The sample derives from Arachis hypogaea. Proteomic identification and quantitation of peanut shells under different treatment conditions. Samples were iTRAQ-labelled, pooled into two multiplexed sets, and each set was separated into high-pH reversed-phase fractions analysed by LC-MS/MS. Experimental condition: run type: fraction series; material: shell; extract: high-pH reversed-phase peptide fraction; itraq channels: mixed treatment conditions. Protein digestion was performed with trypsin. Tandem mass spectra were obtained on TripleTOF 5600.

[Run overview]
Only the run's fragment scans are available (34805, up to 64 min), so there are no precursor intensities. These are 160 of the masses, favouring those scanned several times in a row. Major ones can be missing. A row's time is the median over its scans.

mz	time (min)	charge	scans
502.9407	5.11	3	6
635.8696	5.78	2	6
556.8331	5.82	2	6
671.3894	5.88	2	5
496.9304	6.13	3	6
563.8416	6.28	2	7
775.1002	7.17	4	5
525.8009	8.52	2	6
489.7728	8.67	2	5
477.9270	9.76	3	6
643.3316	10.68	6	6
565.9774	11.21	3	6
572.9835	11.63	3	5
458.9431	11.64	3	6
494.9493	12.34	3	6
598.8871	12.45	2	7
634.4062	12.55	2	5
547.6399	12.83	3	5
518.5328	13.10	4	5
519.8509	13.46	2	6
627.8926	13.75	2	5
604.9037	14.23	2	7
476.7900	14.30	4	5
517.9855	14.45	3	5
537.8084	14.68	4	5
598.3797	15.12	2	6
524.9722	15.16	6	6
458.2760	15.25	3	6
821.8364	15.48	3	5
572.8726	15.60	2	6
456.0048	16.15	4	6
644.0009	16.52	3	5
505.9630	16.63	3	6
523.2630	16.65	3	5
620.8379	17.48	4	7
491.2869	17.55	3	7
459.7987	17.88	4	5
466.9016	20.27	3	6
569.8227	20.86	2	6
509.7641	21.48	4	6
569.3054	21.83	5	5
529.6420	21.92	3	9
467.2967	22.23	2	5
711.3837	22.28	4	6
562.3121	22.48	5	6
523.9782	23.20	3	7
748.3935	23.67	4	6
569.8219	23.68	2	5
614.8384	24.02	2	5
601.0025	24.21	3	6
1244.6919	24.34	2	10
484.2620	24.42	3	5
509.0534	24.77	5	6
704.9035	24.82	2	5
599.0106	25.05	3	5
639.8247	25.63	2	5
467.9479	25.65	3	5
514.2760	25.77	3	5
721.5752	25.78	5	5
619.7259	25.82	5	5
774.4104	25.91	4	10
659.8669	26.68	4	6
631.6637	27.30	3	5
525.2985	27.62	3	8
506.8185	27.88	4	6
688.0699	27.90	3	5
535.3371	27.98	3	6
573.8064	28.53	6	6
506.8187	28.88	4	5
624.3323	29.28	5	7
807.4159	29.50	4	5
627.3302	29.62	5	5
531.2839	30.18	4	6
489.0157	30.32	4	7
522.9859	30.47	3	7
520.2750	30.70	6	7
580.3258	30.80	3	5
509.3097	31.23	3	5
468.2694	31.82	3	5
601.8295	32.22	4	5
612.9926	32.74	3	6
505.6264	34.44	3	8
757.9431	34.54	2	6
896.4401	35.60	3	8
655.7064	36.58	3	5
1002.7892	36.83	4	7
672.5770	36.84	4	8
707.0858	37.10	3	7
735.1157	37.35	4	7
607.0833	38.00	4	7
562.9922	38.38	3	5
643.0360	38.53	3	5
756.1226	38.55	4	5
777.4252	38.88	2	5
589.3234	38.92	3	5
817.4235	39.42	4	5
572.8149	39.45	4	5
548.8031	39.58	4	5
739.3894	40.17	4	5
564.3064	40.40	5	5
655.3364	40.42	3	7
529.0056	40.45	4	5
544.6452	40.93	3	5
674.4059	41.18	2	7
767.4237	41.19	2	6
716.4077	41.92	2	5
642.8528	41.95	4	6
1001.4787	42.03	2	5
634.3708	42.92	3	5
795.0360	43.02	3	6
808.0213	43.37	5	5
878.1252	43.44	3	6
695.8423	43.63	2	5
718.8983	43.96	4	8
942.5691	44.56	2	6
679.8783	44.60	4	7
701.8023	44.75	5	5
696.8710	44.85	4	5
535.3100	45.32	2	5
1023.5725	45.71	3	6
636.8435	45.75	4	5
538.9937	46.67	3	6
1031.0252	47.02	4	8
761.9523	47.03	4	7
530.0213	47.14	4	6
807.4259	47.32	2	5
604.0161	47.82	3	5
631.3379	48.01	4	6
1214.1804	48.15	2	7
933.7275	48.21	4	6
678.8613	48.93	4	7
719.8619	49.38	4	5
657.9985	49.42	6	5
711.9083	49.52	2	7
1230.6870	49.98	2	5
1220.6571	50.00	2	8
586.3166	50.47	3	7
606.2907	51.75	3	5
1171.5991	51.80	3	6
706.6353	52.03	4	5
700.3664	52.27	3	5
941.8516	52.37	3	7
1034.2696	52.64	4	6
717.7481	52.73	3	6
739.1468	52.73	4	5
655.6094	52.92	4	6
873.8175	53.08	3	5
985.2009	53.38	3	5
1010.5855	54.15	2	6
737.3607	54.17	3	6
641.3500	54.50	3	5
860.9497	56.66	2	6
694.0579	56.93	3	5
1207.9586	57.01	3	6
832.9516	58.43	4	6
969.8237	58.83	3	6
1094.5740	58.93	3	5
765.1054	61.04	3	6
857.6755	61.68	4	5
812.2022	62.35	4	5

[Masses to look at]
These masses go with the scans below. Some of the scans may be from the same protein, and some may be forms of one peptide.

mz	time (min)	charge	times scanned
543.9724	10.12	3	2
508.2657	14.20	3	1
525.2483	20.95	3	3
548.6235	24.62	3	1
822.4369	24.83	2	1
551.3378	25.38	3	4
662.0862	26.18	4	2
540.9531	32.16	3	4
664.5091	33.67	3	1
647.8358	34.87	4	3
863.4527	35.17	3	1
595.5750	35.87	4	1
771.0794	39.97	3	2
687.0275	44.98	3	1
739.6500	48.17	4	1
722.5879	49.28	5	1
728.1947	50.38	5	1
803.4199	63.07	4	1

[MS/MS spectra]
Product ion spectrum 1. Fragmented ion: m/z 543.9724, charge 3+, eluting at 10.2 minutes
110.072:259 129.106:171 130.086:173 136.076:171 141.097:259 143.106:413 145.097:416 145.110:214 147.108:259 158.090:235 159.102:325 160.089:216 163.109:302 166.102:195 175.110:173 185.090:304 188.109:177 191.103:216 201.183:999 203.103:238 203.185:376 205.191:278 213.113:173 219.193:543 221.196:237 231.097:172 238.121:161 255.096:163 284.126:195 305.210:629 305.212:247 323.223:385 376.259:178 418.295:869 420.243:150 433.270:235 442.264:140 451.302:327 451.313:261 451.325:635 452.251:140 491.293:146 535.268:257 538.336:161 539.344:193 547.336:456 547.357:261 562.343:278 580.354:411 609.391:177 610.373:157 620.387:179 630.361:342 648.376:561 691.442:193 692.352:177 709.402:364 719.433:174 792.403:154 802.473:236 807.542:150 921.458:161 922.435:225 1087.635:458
What it could be: {"[+304.2054]-LETATTEEK[+304.2054]": 0.99}
Source protein: PUM-HD domain-containing protein (Ahy_A08g039146, A0A445BVE3)
Explained peaks: 305.210 = whole tag; 418.295 = b1; 451.313 = y1; 547.336 = b2; 562.343 = y2-H2O; 580.354 = y2; 620.387 = a3; 630.361 = b3-H2O; 648.376 = b3; 709.402 = y3; 719.433 = b4; 802.473 = b5-H2O

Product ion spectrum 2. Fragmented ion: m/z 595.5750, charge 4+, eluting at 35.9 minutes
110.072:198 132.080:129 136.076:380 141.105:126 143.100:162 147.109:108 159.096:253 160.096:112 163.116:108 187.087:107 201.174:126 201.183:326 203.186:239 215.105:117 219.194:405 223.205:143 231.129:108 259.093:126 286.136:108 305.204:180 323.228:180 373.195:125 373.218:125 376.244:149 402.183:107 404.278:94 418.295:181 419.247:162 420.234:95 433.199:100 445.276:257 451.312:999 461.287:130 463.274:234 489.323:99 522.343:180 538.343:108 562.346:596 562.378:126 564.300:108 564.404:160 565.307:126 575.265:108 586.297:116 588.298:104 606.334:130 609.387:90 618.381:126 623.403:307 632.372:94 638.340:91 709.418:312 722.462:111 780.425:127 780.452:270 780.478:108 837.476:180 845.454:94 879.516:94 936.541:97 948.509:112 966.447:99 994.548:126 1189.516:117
What it could be: {"[+304.2054]-GTVFAVDASGAYVDVTAK[+304.2054]": 0.99}
Source protein: Small ribosomal subunit protein bS1c (Ahy_B04g070038, A0A444ZEA1)
Explained peaks: 136.076 = Imm-Y; 286.136 = internal AVD; 419.247 = y5(2+); 445.276 = b2-H2O; 451.312 = y1; 463.274 = b2; 522.343 = y2; 562.346 = b3; 623.403 = y3; 709.418 = b4; 722.462 = y4; 780.452 = b5; 837.476 = y5; 879.516 = b6; 936.541 = y6; 994.548 = b7

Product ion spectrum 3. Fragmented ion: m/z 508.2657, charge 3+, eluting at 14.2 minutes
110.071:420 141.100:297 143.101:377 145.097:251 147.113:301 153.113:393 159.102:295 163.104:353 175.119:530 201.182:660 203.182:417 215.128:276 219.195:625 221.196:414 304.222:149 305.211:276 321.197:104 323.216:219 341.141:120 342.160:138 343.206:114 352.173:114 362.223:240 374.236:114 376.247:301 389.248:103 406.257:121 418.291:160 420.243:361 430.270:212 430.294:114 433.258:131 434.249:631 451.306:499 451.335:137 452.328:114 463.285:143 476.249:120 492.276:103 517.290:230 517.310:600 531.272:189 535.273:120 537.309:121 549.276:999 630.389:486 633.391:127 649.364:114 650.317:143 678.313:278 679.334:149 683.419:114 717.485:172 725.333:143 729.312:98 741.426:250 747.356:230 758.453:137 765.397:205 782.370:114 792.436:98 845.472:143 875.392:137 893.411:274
What it could be: {"[+304.2054]-EDESQLSAIAR": 0.99}
Source protein: diphosphomevalonate decarboxylase (Ahy_B09g099766, A0A444XUN0)
Explained peaks: 175.119 = y1; 305.211 = whole tag; 406.257 = a1; 430.270 = y4; 434.249 = b1; 517.310 = y5; 531.272 = b2-H2O; 549.276 = b2; 630.389 = y6; 650.317 = a3; 678.313 = b3; 741.426 = y7-NH3; 747.356 = b4-H2O; 758.453 = y7; 845.472 = y8; 875.392 = b5-H2O; 893.411 = b5

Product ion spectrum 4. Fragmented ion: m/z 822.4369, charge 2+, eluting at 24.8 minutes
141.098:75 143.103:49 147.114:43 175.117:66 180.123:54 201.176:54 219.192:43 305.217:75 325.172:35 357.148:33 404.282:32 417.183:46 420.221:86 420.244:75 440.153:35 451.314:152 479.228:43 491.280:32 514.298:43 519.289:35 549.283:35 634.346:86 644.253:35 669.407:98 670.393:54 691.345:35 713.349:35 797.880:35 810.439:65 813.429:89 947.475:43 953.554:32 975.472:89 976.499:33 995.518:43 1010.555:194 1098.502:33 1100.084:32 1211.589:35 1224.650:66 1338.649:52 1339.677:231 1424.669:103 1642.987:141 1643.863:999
What it could be: {"[+304.2054]-DVDGFHPLNIGR": 0.90}
Source protein: Uncharacterized protein (Ahy_A04g018355, A0A445DDI0)
Explained peaks: 175.117 = y1; 420.244 = b1; 634.346 = b3; 669.407 = y6; 691.345 = b4; 813.429 = precursor-H2O(2+); 975.472 = b6; 1010.555 = y9; 1224.650 = y11

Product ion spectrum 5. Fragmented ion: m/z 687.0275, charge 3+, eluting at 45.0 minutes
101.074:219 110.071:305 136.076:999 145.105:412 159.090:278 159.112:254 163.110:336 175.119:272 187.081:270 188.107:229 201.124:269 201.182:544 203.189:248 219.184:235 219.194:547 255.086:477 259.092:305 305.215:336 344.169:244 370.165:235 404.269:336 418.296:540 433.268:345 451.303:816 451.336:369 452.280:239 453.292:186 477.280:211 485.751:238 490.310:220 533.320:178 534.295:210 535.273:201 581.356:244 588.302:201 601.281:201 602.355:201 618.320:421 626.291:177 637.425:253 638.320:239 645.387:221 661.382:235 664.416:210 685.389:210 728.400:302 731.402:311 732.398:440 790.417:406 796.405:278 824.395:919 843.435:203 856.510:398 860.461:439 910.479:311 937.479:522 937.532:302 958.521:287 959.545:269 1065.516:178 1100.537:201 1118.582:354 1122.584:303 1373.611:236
What it could be: {"[+304.2054]-FADGEIYVQLQESVR via the M+1 peak": 0.98}
Source protein: ribose-phosphate diphosphokinase (Ahy_A02g009996, A0A445EIR7)
Explained peaks: 136.076 = Imm-Y; 175.119 = y1; 452.280 = b1; 601.281 = y5-NH3; 618.320 = y5; 731.402 = y6; 796.405 = a5; 824.395 = b5; 937.479 = b6; 958.521 = y8; 1100.537 = b7

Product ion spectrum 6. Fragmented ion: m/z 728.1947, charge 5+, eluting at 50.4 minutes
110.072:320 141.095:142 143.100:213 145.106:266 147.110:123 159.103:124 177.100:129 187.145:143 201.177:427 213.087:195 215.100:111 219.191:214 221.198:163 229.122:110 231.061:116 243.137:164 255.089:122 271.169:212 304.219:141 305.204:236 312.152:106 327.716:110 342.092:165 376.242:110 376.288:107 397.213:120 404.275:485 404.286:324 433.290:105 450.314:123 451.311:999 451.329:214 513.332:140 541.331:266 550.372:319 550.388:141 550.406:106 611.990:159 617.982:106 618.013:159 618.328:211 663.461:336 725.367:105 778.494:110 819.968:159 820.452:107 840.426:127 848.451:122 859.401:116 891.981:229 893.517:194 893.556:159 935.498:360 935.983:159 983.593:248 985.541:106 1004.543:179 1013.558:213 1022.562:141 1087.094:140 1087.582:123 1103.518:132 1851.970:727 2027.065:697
What it could be: {"[+304.2054]-VHILTDGRDVLDGSSVGFVETLEN[+0.9840]DLVK[+304.2054]": 0.40}
Source protein: a variant or close relative of 2,3-bisphosphoglycerate-independent phosphoglycerate mutase (Ahy_A04g018609, A0A445DE35), if the peptide is right
Explained peaks: 110.072 = Imm-H; 215.100 = internal DV; 231.061 = internal N[+0.9840]D; 271.169 = b2(2+); 327.716 = b3(2+); 376.288 = a1; 404.286 = b1; 451.311 = y1; 541.331 = b2; 550.388 = y2; 663.461 = y3; 778.494 = y4; 819.968 = b12(2+); 891.981 = b14(2+); 893.517 = y5; 935.498 = b15(2+); 983.593 = b6; 1004.543 = y6-H2O; 1013.558 = b17(2+); 1022.562 = y6; 1087.094 = b18(2+); 1851.970 = b15-H2O

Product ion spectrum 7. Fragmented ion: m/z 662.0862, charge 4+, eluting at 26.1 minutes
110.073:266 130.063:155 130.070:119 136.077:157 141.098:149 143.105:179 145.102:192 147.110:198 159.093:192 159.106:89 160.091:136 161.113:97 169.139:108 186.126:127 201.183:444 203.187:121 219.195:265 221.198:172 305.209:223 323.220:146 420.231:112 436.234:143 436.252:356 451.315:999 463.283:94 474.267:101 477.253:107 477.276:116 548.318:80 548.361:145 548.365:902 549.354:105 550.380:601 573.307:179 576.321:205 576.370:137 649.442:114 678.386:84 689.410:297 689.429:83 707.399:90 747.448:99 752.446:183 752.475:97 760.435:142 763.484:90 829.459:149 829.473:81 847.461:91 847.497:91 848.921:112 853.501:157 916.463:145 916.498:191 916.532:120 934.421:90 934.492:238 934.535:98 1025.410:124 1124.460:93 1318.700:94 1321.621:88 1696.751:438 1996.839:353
What it could be: {"[+304.2054]-MHVTMDRYENDWNVVK[+304.2054]": 0.90}
Source protein: 2,3-bisphosphoglycerate-independent phosphoglycerate mutase (Ahy_A04g018609, A0A445DE35)
Explained peaks: 110.073 = Imm-H; 136.077 = Imm-Y; 159.093 = Imm-W; 305.209 = whole tag; 436.252 = b1; 451.315 = y1; 550.380 = y2; 573.307 = b2; 649.442 = y3; 763.484 = y4; 1321.621 = b8-NH3; 1696.751 = b11; 1996.839 = b13

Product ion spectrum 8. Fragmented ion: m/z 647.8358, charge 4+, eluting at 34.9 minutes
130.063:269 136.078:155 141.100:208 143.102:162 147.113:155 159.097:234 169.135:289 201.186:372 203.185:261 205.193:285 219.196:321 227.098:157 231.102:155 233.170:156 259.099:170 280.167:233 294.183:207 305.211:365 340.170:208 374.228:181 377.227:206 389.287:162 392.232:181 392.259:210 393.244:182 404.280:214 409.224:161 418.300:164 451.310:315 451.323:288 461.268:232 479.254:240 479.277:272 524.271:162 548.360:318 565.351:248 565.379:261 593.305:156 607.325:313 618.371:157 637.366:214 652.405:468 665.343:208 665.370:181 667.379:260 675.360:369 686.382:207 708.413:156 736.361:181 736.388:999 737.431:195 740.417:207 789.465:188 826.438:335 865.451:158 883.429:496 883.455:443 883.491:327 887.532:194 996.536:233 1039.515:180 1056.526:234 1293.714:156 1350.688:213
What it could be: {"[+304.2054]-SSWAFLNEPPVTESSSNK[+304.2054]": 0.99}
Source protein: Uncharacterized protein (Ahy_B06g086129, A0A444YWT5)
Explained peaks: 305.211 = whole tag; 451.323 = y1; 461.268 = b2-H2O; 479.277 = b2; 524.271 = internal PPVTE; 565.351 = y2; 637.366 = a3; 652.405 = y3; 665.343 = b3; 675.360 = y10(2+); 736.388 = b4; 826.438 = y5; 865.451 = b5-H2O; 883.455 = b5; 996.536 = b6; 1039.515 = y7-NH3; 1056.526 = y7

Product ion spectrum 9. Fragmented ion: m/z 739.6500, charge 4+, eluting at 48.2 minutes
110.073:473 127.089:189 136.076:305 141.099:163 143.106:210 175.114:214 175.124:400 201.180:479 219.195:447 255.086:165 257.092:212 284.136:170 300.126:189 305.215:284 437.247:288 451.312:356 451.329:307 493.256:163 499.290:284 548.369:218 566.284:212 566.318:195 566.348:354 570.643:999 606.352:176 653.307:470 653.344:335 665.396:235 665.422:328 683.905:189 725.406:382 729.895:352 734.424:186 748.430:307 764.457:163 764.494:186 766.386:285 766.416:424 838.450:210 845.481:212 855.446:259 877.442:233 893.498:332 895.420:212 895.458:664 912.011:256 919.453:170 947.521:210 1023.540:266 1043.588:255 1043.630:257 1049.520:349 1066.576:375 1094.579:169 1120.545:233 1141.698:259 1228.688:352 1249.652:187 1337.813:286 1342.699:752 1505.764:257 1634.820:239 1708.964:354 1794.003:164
What it could be: {"[+304.2054]-NLHGFVAPSDYETTLIEVVDK[+304.2054]": 0.90}
Source protein: 2,3-bisphosphoglycerate-independent phosphoglycerate mutase (Ahy_A04g018609, A0A445DE35)
Explained peaks: 110.073 = Imm-H; 136.076 = Imm-Y; 305.215 = whole tag; 437.247 = b5(2+); 451.312 = y1; 566.348 = y2; 665.422 = y3; 764.494 = y4; 1023.540 = b16-NH3(2+); 1043.588 = b7; 1342.699 = b10; 1505.764 = b11; 1634.820 = b12

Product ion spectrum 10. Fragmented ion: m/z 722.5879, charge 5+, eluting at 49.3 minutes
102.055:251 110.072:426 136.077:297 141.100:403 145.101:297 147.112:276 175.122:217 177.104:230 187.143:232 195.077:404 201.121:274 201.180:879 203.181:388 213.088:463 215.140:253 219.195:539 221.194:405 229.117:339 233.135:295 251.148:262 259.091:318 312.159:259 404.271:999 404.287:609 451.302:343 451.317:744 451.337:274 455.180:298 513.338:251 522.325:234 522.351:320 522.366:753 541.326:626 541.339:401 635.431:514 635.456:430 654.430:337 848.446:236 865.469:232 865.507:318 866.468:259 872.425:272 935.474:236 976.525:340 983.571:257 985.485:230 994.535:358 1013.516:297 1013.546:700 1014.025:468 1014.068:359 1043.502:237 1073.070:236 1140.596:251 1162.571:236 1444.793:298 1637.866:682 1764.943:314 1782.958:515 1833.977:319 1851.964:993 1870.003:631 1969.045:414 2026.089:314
What it could be: {"[+304.2054]-VHILTDGRDVLDGSSVGFVETLEN[+0.9840]DLAK[+304.2054]": 0.85}
Source protein: 2,3-bisphosphoglycerate-independent phosphoglycerate mutase (Ahy_A04g018609, A0A445DE35)
Explained peaks: 102.055 = Imm-E; 110.072 = Imm-H; 404.287 = b1; 451.317 = y1; 513.338 = a2; 522.351 = y2; 541.339 = b2; 635.431 = y3; 654.430 = b3; 865.507 = y5; 976.525 = y6-H2O; 983.571 = b6; 994.535 = y6; 1013.546 = b17(2+); 1140.596 = y19-H2O(2+); 1764.943 = b14-H2O; 1782.958 = b14; 1851.964 = b15-H2O; 1870.003 = b15; 1969.045 = b16; 2026.089 = b17

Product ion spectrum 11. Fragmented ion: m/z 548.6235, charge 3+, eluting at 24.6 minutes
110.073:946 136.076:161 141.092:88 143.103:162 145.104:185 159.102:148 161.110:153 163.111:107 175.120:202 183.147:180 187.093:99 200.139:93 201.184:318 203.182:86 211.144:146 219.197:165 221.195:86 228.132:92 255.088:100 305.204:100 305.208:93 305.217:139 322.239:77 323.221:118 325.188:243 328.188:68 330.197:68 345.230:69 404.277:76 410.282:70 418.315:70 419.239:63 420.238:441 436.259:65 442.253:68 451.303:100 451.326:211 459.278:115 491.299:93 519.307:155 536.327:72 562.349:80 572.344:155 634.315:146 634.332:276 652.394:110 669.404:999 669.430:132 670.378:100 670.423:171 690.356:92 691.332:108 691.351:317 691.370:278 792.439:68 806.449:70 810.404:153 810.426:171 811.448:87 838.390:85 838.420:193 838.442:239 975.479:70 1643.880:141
Same neutral mass as scan 4, in a different charge state and at about the same time. The peaks in common include that scan's b1, b3, b4, b6, y1 and y6.
What it could be: {"[+304.2054]-DVDGFHPLNIGR": 0.99}
Source protein: Uncharacterized protein (Ahy_A04g018355, A0A445DDI0)
Explained peaks: 110.073 = Imm-H; 175.120 = y1; 325.188 = internal PLN; 420.238 = b1; 519.307 = b2; 572.344 = y5; 634.332 = b3; 669.404 = y6; 691.351 = b4; 806.449 = y7; 810.426 = a5; 838.420 = b5; 975.479 = b6; 1643.880 = precursor

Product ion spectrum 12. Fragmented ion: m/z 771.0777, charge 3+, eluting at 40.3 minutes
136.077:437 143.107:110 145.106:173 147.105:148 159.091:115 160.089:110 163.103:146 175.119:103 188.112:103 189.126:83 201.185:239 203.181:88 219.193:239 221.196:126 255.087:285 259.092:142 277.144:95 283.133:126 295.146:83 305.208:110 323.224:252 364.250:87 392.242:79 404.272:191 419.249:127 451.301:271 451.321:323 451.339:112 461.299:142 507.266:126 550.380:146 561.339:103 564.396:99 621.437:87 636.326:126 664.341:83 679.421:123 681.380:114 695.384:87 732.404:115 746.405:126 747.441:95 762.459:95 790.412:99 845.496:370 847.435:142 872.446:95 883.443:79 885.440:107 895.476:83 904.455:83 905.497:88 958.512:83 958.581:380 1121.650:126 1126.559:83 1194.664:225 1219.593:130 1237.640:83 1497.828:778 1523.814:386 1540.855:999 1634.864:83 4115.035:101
What it could be: unidentified

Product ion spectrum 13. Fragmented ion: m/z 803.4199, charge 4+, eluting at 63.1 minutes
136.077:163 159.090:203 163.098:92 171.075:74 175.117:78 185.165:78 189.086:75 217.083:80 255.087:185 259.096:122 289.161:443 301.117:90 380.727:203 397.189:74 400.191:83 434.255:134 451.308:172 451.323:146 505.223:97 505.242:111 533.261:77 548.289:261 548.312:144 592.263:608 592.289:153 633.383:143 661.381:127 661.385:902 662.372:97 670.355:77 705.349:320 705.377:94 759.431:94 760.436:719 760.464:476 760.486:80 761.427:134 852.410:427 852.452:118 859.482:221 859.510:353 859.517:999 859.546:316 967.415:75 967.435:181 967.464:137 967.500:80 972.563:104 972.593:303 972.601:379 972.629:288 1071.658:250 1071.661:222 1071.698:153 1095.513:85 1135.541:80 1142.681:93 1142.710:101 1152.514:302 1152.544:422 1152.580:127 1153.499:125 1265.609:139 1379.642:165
What it could be: {"[+304.2054]-ENLVVLVASTSEVWNLGQDFISTDNR": 0.99}
Source protein: Uncharacterized protein (Ahy_A01g004696, A0A445EWU9)
Explained peaks: 159.090 = Imm-W; 171.075 = internal ST-H2O; 175.117 = y1; 189.086 = internal ST; 217.083 = internal SE; 289.161 = y2; 434.255 = b1; 505.242 = y4; 548.289 = b2; 592.263 = y5; 633.383 = a3; 661.381 = b3; 705.349 = y6; 760.464 = b4; 852.410 = y7; 859.517 = b5; 967.435 = y8; 972.601 = b6; 1071.661 = b7; 1095.513 = y9; 1142.710 = b8; 1152.514 = y10; 1265.609 = y11; 1379.642 = y12

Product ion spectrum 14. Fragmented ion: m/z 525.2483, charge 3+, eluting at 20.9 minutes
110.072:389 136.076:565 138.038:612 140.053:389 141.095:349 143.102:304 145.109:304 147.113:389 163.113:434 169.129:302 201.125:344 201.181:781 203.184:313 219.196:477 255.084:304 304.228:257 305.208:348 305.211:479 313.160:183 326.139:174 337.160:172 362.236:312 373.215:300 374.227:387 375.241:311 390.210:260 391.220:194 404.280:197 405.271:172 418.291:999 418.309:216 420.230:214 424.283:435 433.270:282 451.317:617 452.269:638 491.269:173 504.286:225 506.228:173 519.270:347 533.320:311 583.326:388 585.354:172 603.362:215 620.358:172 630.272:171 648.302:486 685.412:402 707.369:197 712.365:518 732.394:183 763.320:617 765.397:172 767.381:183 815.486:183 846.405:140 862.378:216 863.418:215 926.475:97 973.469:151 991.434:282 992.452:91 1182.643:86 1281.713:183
What it could be: {"[+304.2054]-FMEVDEEQSR": 0.99}
Source protein: Small ribosomal subunit protein bS1c (Ahy_B04g070038, A0A444ZEA1)
Explained peaks: 305.211 = whole tag; 390.210 = y3; 424.283 = a1; 583.326 = b2; 630.272 = y5-H2O; 648.302 = y5; 712.365 = b3; 763.320 = y6; 862.378 = y7; 926.475 = b5; 991.434 = y8

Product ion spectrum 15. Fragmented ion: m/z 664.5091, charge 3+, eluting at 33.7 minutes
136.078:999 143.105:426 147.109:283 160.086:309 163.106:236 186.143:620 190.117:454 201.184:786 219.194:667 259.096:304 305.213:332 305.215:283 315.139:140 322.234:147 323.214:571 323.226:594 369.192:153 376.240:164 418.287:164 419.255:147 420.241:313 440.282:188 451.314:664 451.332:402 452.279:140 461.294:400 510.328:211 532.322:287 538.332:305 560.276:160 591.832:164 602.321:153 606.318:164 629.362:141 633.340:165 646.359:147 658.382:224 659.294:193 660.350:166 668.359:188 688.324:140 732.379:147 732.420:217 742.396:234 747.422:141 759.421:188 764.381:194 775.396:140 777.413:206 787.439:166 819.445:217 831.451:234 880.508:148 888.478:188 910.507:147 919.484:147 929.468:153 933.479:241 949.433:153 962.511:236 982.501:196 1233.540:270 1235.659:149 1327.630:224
What it could be: none found

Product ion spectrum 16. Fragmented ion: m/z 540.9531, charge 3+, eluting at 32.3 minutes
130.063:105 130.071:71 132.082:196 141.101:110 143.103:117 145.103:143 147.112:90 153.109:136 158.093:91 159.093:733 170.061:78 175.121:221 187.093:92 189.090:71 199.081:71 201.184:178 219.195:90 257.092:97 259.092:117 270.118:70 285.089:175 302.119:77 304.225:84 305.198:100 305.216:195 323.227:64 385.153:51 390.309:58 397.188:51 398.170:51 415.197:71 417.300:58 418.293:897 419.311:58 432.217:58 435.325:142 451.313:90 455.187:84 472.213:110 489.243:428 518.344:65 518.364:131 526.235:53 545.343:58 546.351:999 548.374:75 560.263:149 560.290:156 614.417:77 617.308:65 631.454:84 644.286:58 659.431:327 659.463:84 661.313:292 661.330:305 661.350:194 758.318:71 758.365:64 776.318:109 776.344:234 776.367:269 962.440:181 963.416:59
What it could be: {"[+304.2054]-LQIWDTAGQER": 0.50, "[+304.2054]-LQLWDTAGQER": 0.50}
Leucine and isoleucine cannot be told apart here.
Source protein: Ras-related protein Rab7 (Ahy_A07g035576, A0A445CE48)
Explained peaks, assuming the first: 158.093 = y1-NH3; 159.093 = Imm-W; 175.121 = y1; 390.309 = a1; 415.197 = y3-NH3; 418.293 = b1; 432.217 = y3; 472.213 = y4-NH3; 489.243 = y4; 518.364 = a2; 546.351 = b2; 631.454 = a3; 644.286 = y6-NH3; 659.431 = b3; 661.330 = y6; 776.344 = y7; 962.440 = y8

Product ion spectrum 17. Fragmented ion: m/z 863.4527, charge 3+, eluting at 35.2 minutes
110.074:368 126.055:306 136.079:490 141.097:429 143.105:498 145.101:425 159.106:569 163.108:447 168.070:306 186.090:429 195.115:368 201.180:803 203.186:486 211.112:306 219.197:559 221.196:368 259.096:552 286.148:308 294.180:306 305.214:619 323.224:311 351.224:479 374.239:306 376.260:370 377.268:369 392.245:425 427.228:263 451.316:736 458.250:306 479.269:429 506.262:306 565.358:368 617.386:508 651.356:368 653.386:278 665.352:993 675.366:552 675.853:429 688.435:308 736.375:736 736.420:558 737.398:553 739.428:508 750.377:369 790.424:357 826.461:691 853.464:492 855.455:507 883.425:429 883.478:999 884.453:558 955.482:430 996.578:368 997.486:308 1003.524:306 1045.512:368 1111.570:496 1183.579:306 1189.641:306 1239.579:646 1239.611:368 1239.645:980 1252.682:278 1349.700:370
Same neutral mass as scan 8, in a different charge state and at about the same time. Recurring here: scan 8's b2, b3, y1, y2 and y10(2+).
What it could be: {"[+304.2054]-SSWAFLNEPPVTESSSNK[+304.2054]": 0.99}
Source protein: Uncharacterized protein (Ahy_B06g086129, A0A444YWT5)
Explained peaks: 294.180 = internal PPV; 305.214 = whole tag; 392.245 = b1; 451.316 = y1; 479.269 = b2; 565.358 = y2; 665.352 = b3; 675.366 = y10(2+); 739.428 = y4; 826.461 = y5; 853.464 = y13(2+); 883.478 = b5; 955.482 = y6; 1239.645 = b8; 1252.682 = y9; 1349.700 = y10

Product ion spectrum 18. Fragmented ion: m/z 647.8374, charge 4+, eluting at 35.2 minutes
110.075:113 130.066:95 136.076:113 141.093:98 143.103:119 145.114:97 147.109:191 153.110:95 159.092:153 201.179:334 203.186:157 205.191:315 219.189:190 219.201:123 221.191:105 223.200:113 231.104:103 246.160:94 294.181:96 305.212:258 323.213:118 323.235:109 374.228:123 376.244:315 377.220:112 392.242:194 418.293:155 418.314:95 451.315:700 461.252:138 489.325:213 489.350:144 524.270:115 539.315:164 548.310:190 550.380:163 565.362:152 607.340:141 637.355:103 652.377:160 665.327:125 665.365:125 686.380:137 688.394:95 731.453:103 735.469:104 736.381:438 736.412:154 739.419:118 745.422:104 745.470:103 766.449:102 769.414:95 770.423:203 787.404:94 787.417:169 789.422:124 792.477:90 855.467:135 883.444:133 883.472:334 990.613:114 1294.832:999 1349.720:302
Same precursor as scan 8 and at about the same time. Recurring here: that scan's b4, b5, y1 and y2.
What it could be: {"[+304.2054]-SSWAFLNEPPVTESSSNK[+304.2054]": 0.90}
Source protein: Uncharacterized protein (Ahy_B06g086129, A0A444YWT5)
Explained peaks: 159.092 = Imm-W; 294.181 = internal PPV; 305.212 = whole tag; 392.242 = b1; 451.315 = y1; 524.270 = internal PPVTE; 565.362 = y2; 637.355 = a3; 665.365 = b3; 736.381 = b4; 739.419 = y4; 855.467 = a5; 883.472 = b5; 1349.720 = y10

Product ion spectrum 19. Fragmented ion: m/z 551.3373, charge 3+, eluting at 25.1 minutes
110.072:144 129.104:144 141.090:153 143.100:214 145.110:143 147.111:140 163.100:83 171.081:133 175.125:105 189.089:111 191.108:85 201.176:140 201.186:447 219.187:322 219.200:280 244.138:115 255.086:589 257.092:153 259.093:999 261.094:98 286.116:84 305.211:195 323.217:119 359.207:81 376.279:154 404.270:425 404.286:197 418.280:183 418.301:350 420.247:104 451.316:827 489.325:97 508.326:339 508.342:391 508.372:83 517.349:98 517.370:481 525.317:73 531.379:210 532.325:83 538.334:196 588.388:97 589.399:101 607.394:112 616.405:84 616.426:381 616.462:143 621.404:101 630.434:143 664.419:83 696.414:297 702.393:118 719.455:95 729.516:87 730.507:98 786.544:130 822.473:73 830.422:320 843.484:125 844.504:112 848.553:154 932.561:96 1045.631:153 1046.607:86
What it could be: {"[+304.2054]-VIVLGDSGVGK[+304.2054]": 0.85, "[+304.2054]-VVLIGDSGVGK[+304.2054]": 0.15}
The evidence is split between these peptides.
Source protein: a variant or close relative of Ras-related protein Rab7 (Ahy_A07g035576, A0A445CE48)
Explained peaks, assuming the first: 376.279 = a1; 404.286 = b1; 451.316 = y1; 508.342 = y2; 517.370 = b2; 589.399 = y3-H2O; 616.426 = b3; 664.419 = y4; 729.516 = b4; 786.544 = b5; 1045.631 = b8

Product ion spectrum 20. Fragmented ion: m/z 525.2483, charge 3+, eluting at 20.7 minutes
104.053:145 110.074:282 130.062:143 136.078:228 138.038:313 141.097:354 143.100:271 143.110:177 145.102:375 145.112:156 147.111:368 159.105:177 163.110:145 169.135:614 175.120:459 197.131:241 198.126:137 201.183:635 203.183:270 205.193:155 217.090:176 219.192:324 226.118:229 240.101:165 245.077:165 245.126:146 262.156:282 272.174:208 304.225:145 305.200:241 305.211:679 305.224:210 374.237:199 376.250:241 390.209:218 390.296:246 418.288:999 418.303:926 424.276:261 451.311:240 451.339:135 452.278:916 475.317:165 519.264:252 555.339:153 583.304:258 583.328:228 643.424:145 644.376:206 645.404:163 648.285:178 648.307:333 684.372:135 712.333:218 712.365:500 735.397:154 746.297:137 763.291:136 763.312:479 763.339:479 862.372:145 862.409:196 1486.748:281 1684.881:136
The same precursor as scan 14 and at about the same time. The peaks in common include scan 14's b2, b3, y3 and y6.
What it could be: {"[+304.2054]-FMEVDEEQSR": 0.99}
Source protein: Small ribosomal subunit protein bS1c (Ahy_B04g070038, A0A444ZEA1)
Explained peaks: 104.053 = Imm-M; 175.120 = y1; 245.126 = y2-NH3; 262.156 = y2; 305.211 = whole tag; 390.209 = y3; 452.278 = b1; 583.328 = b2; 648.285 = y5; 684.372 = a3; 712.365 = b3; 746.297 = y6-NH3; 763.312 = y6

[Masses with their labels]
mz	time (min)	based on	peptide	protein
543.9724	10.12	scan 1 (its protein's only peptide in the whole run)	[+304.2054]-LETATTEEK[+304.2054]	PUM-HD domain-containing protein (A0A445BVE3) (rests on one peptide)
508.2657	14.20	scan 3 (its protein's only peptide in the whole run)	[+304.2054]-EDESQLSAIAR	diphosphomevalonate decarboxylase (A0A444XUN0) (rests on one peptide)
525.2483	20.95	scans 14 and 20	[+304.2054]-FMEVDEEQSR	Small ribosomal subunit protein bS1c (A0A444ZEA1)
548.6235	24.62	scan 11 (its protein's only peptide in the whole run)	[+304.2054]-DVDGFHPLNIGR	Uncharacterized protein (A0A445DDI0) (rests on one peptide)
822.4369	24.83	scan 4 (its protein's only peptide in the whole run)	[+304.2054]-DVDGFHPLNIGR	Uncharacterized protein (A0A445DDI0) (rests on one peptide)
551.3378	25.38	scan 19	[+304.2054]-VIVLGDSGVGK[+304.2054]	a variant or close relative of Ras-related protein Rab7 (A0A445CE48)
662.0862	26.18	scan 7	[+304.2054]-MHVTMDRYENDWNVVK[+304.2054]	2,3-bisphosphoglycerate-independent phosphoglycerate mutase (A0A445DE35)
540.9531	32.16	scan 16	[+304.2054]-LQIWDTAGQER (I or L uncertain)	Ras-related protein Rab7 (A0A445CE48)
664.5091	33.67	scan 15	no label	-
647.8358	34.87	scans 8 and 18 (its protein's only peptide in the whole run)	[+304.2054]-SSWAFLNEPPVTESSSNK[+304.2054]	Uncharacterized protein (A0A444YWT5) (rests on one peptide)
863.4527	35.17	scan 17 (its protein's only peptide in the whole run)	[+304.2054]-SSWAFLNEPPVTESSSNK[+304.2054]	Uncharacterized protein (A0A444YWT5) (rests on one peptide)
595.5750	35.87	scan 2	[+304.2054]-GTVFAVDASGAYVDVTAK[+304.2054]	Small ribosomal subunit protein bS1c (A0A444ZEA1)
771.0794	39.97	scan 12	no label	-
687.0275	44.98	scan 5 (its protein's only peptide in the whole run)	[+304.2054]-FADGEIYVQLQESVR via the M+1 peak	ribose-phosphate diphosphokinase (A0A445EIR7) (rests on one peptide)
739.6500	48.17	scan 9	[+304.2054]-NLHGFVAPSDYETTLIEVVDK[+304.2054]	2,3-bisphosphoglycerate-independent phosphoglycerate mutase (A0A445DE35)
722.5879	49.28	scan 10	[+304.2054]-VHILTDGRDVLDGSSVGFVETLEN[+0.9840]DLAK[+304.2054]	2,3-bisphosphoglycerate-independent phosphoglycerate mutase (A0A445DE35)
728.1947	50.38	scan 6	[+304.2054]-VHILTDGRDVLDGSSVGFVETLEN[+0.9840]DLVK[+304.2054] (only a guess)	a variant or close relative of 2,3-bisphosphoglycerate-independent phosphoglycerate mutase (A0A445DE35), if the peptide is right
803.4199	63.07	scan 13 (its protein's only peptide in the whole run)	[+304.2054]-ENLVVLVASTSEVWNLGQDFISTDNR	Uncharacterized protein (A0A445EWU9) (rests on one peptide)

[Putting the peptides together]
- Scans 2, 14 and 20: 2 peptides of Small ribosomal subunit protein bS1c (Ahy_B04g070038, A0A444ZEA1). These scans cover residues 126-143 and 258-267 of its 437 residues.
- Scans 7, 9 and 10: 3 peptides of 2,3-bisphosphoglycerate-independent phosphoglycerate mutase (Ahy_A04g018609, A0A445DE35). These scans cover residues 164-191, 208-223 and 540-560 of its 560 residues. Scan 6 may belong here too.
- Scans 16 and 19: 2 peptides of Ras-related protein Rab7 (Ahy_A07g035576, A0A445CE48) or of its close relatives.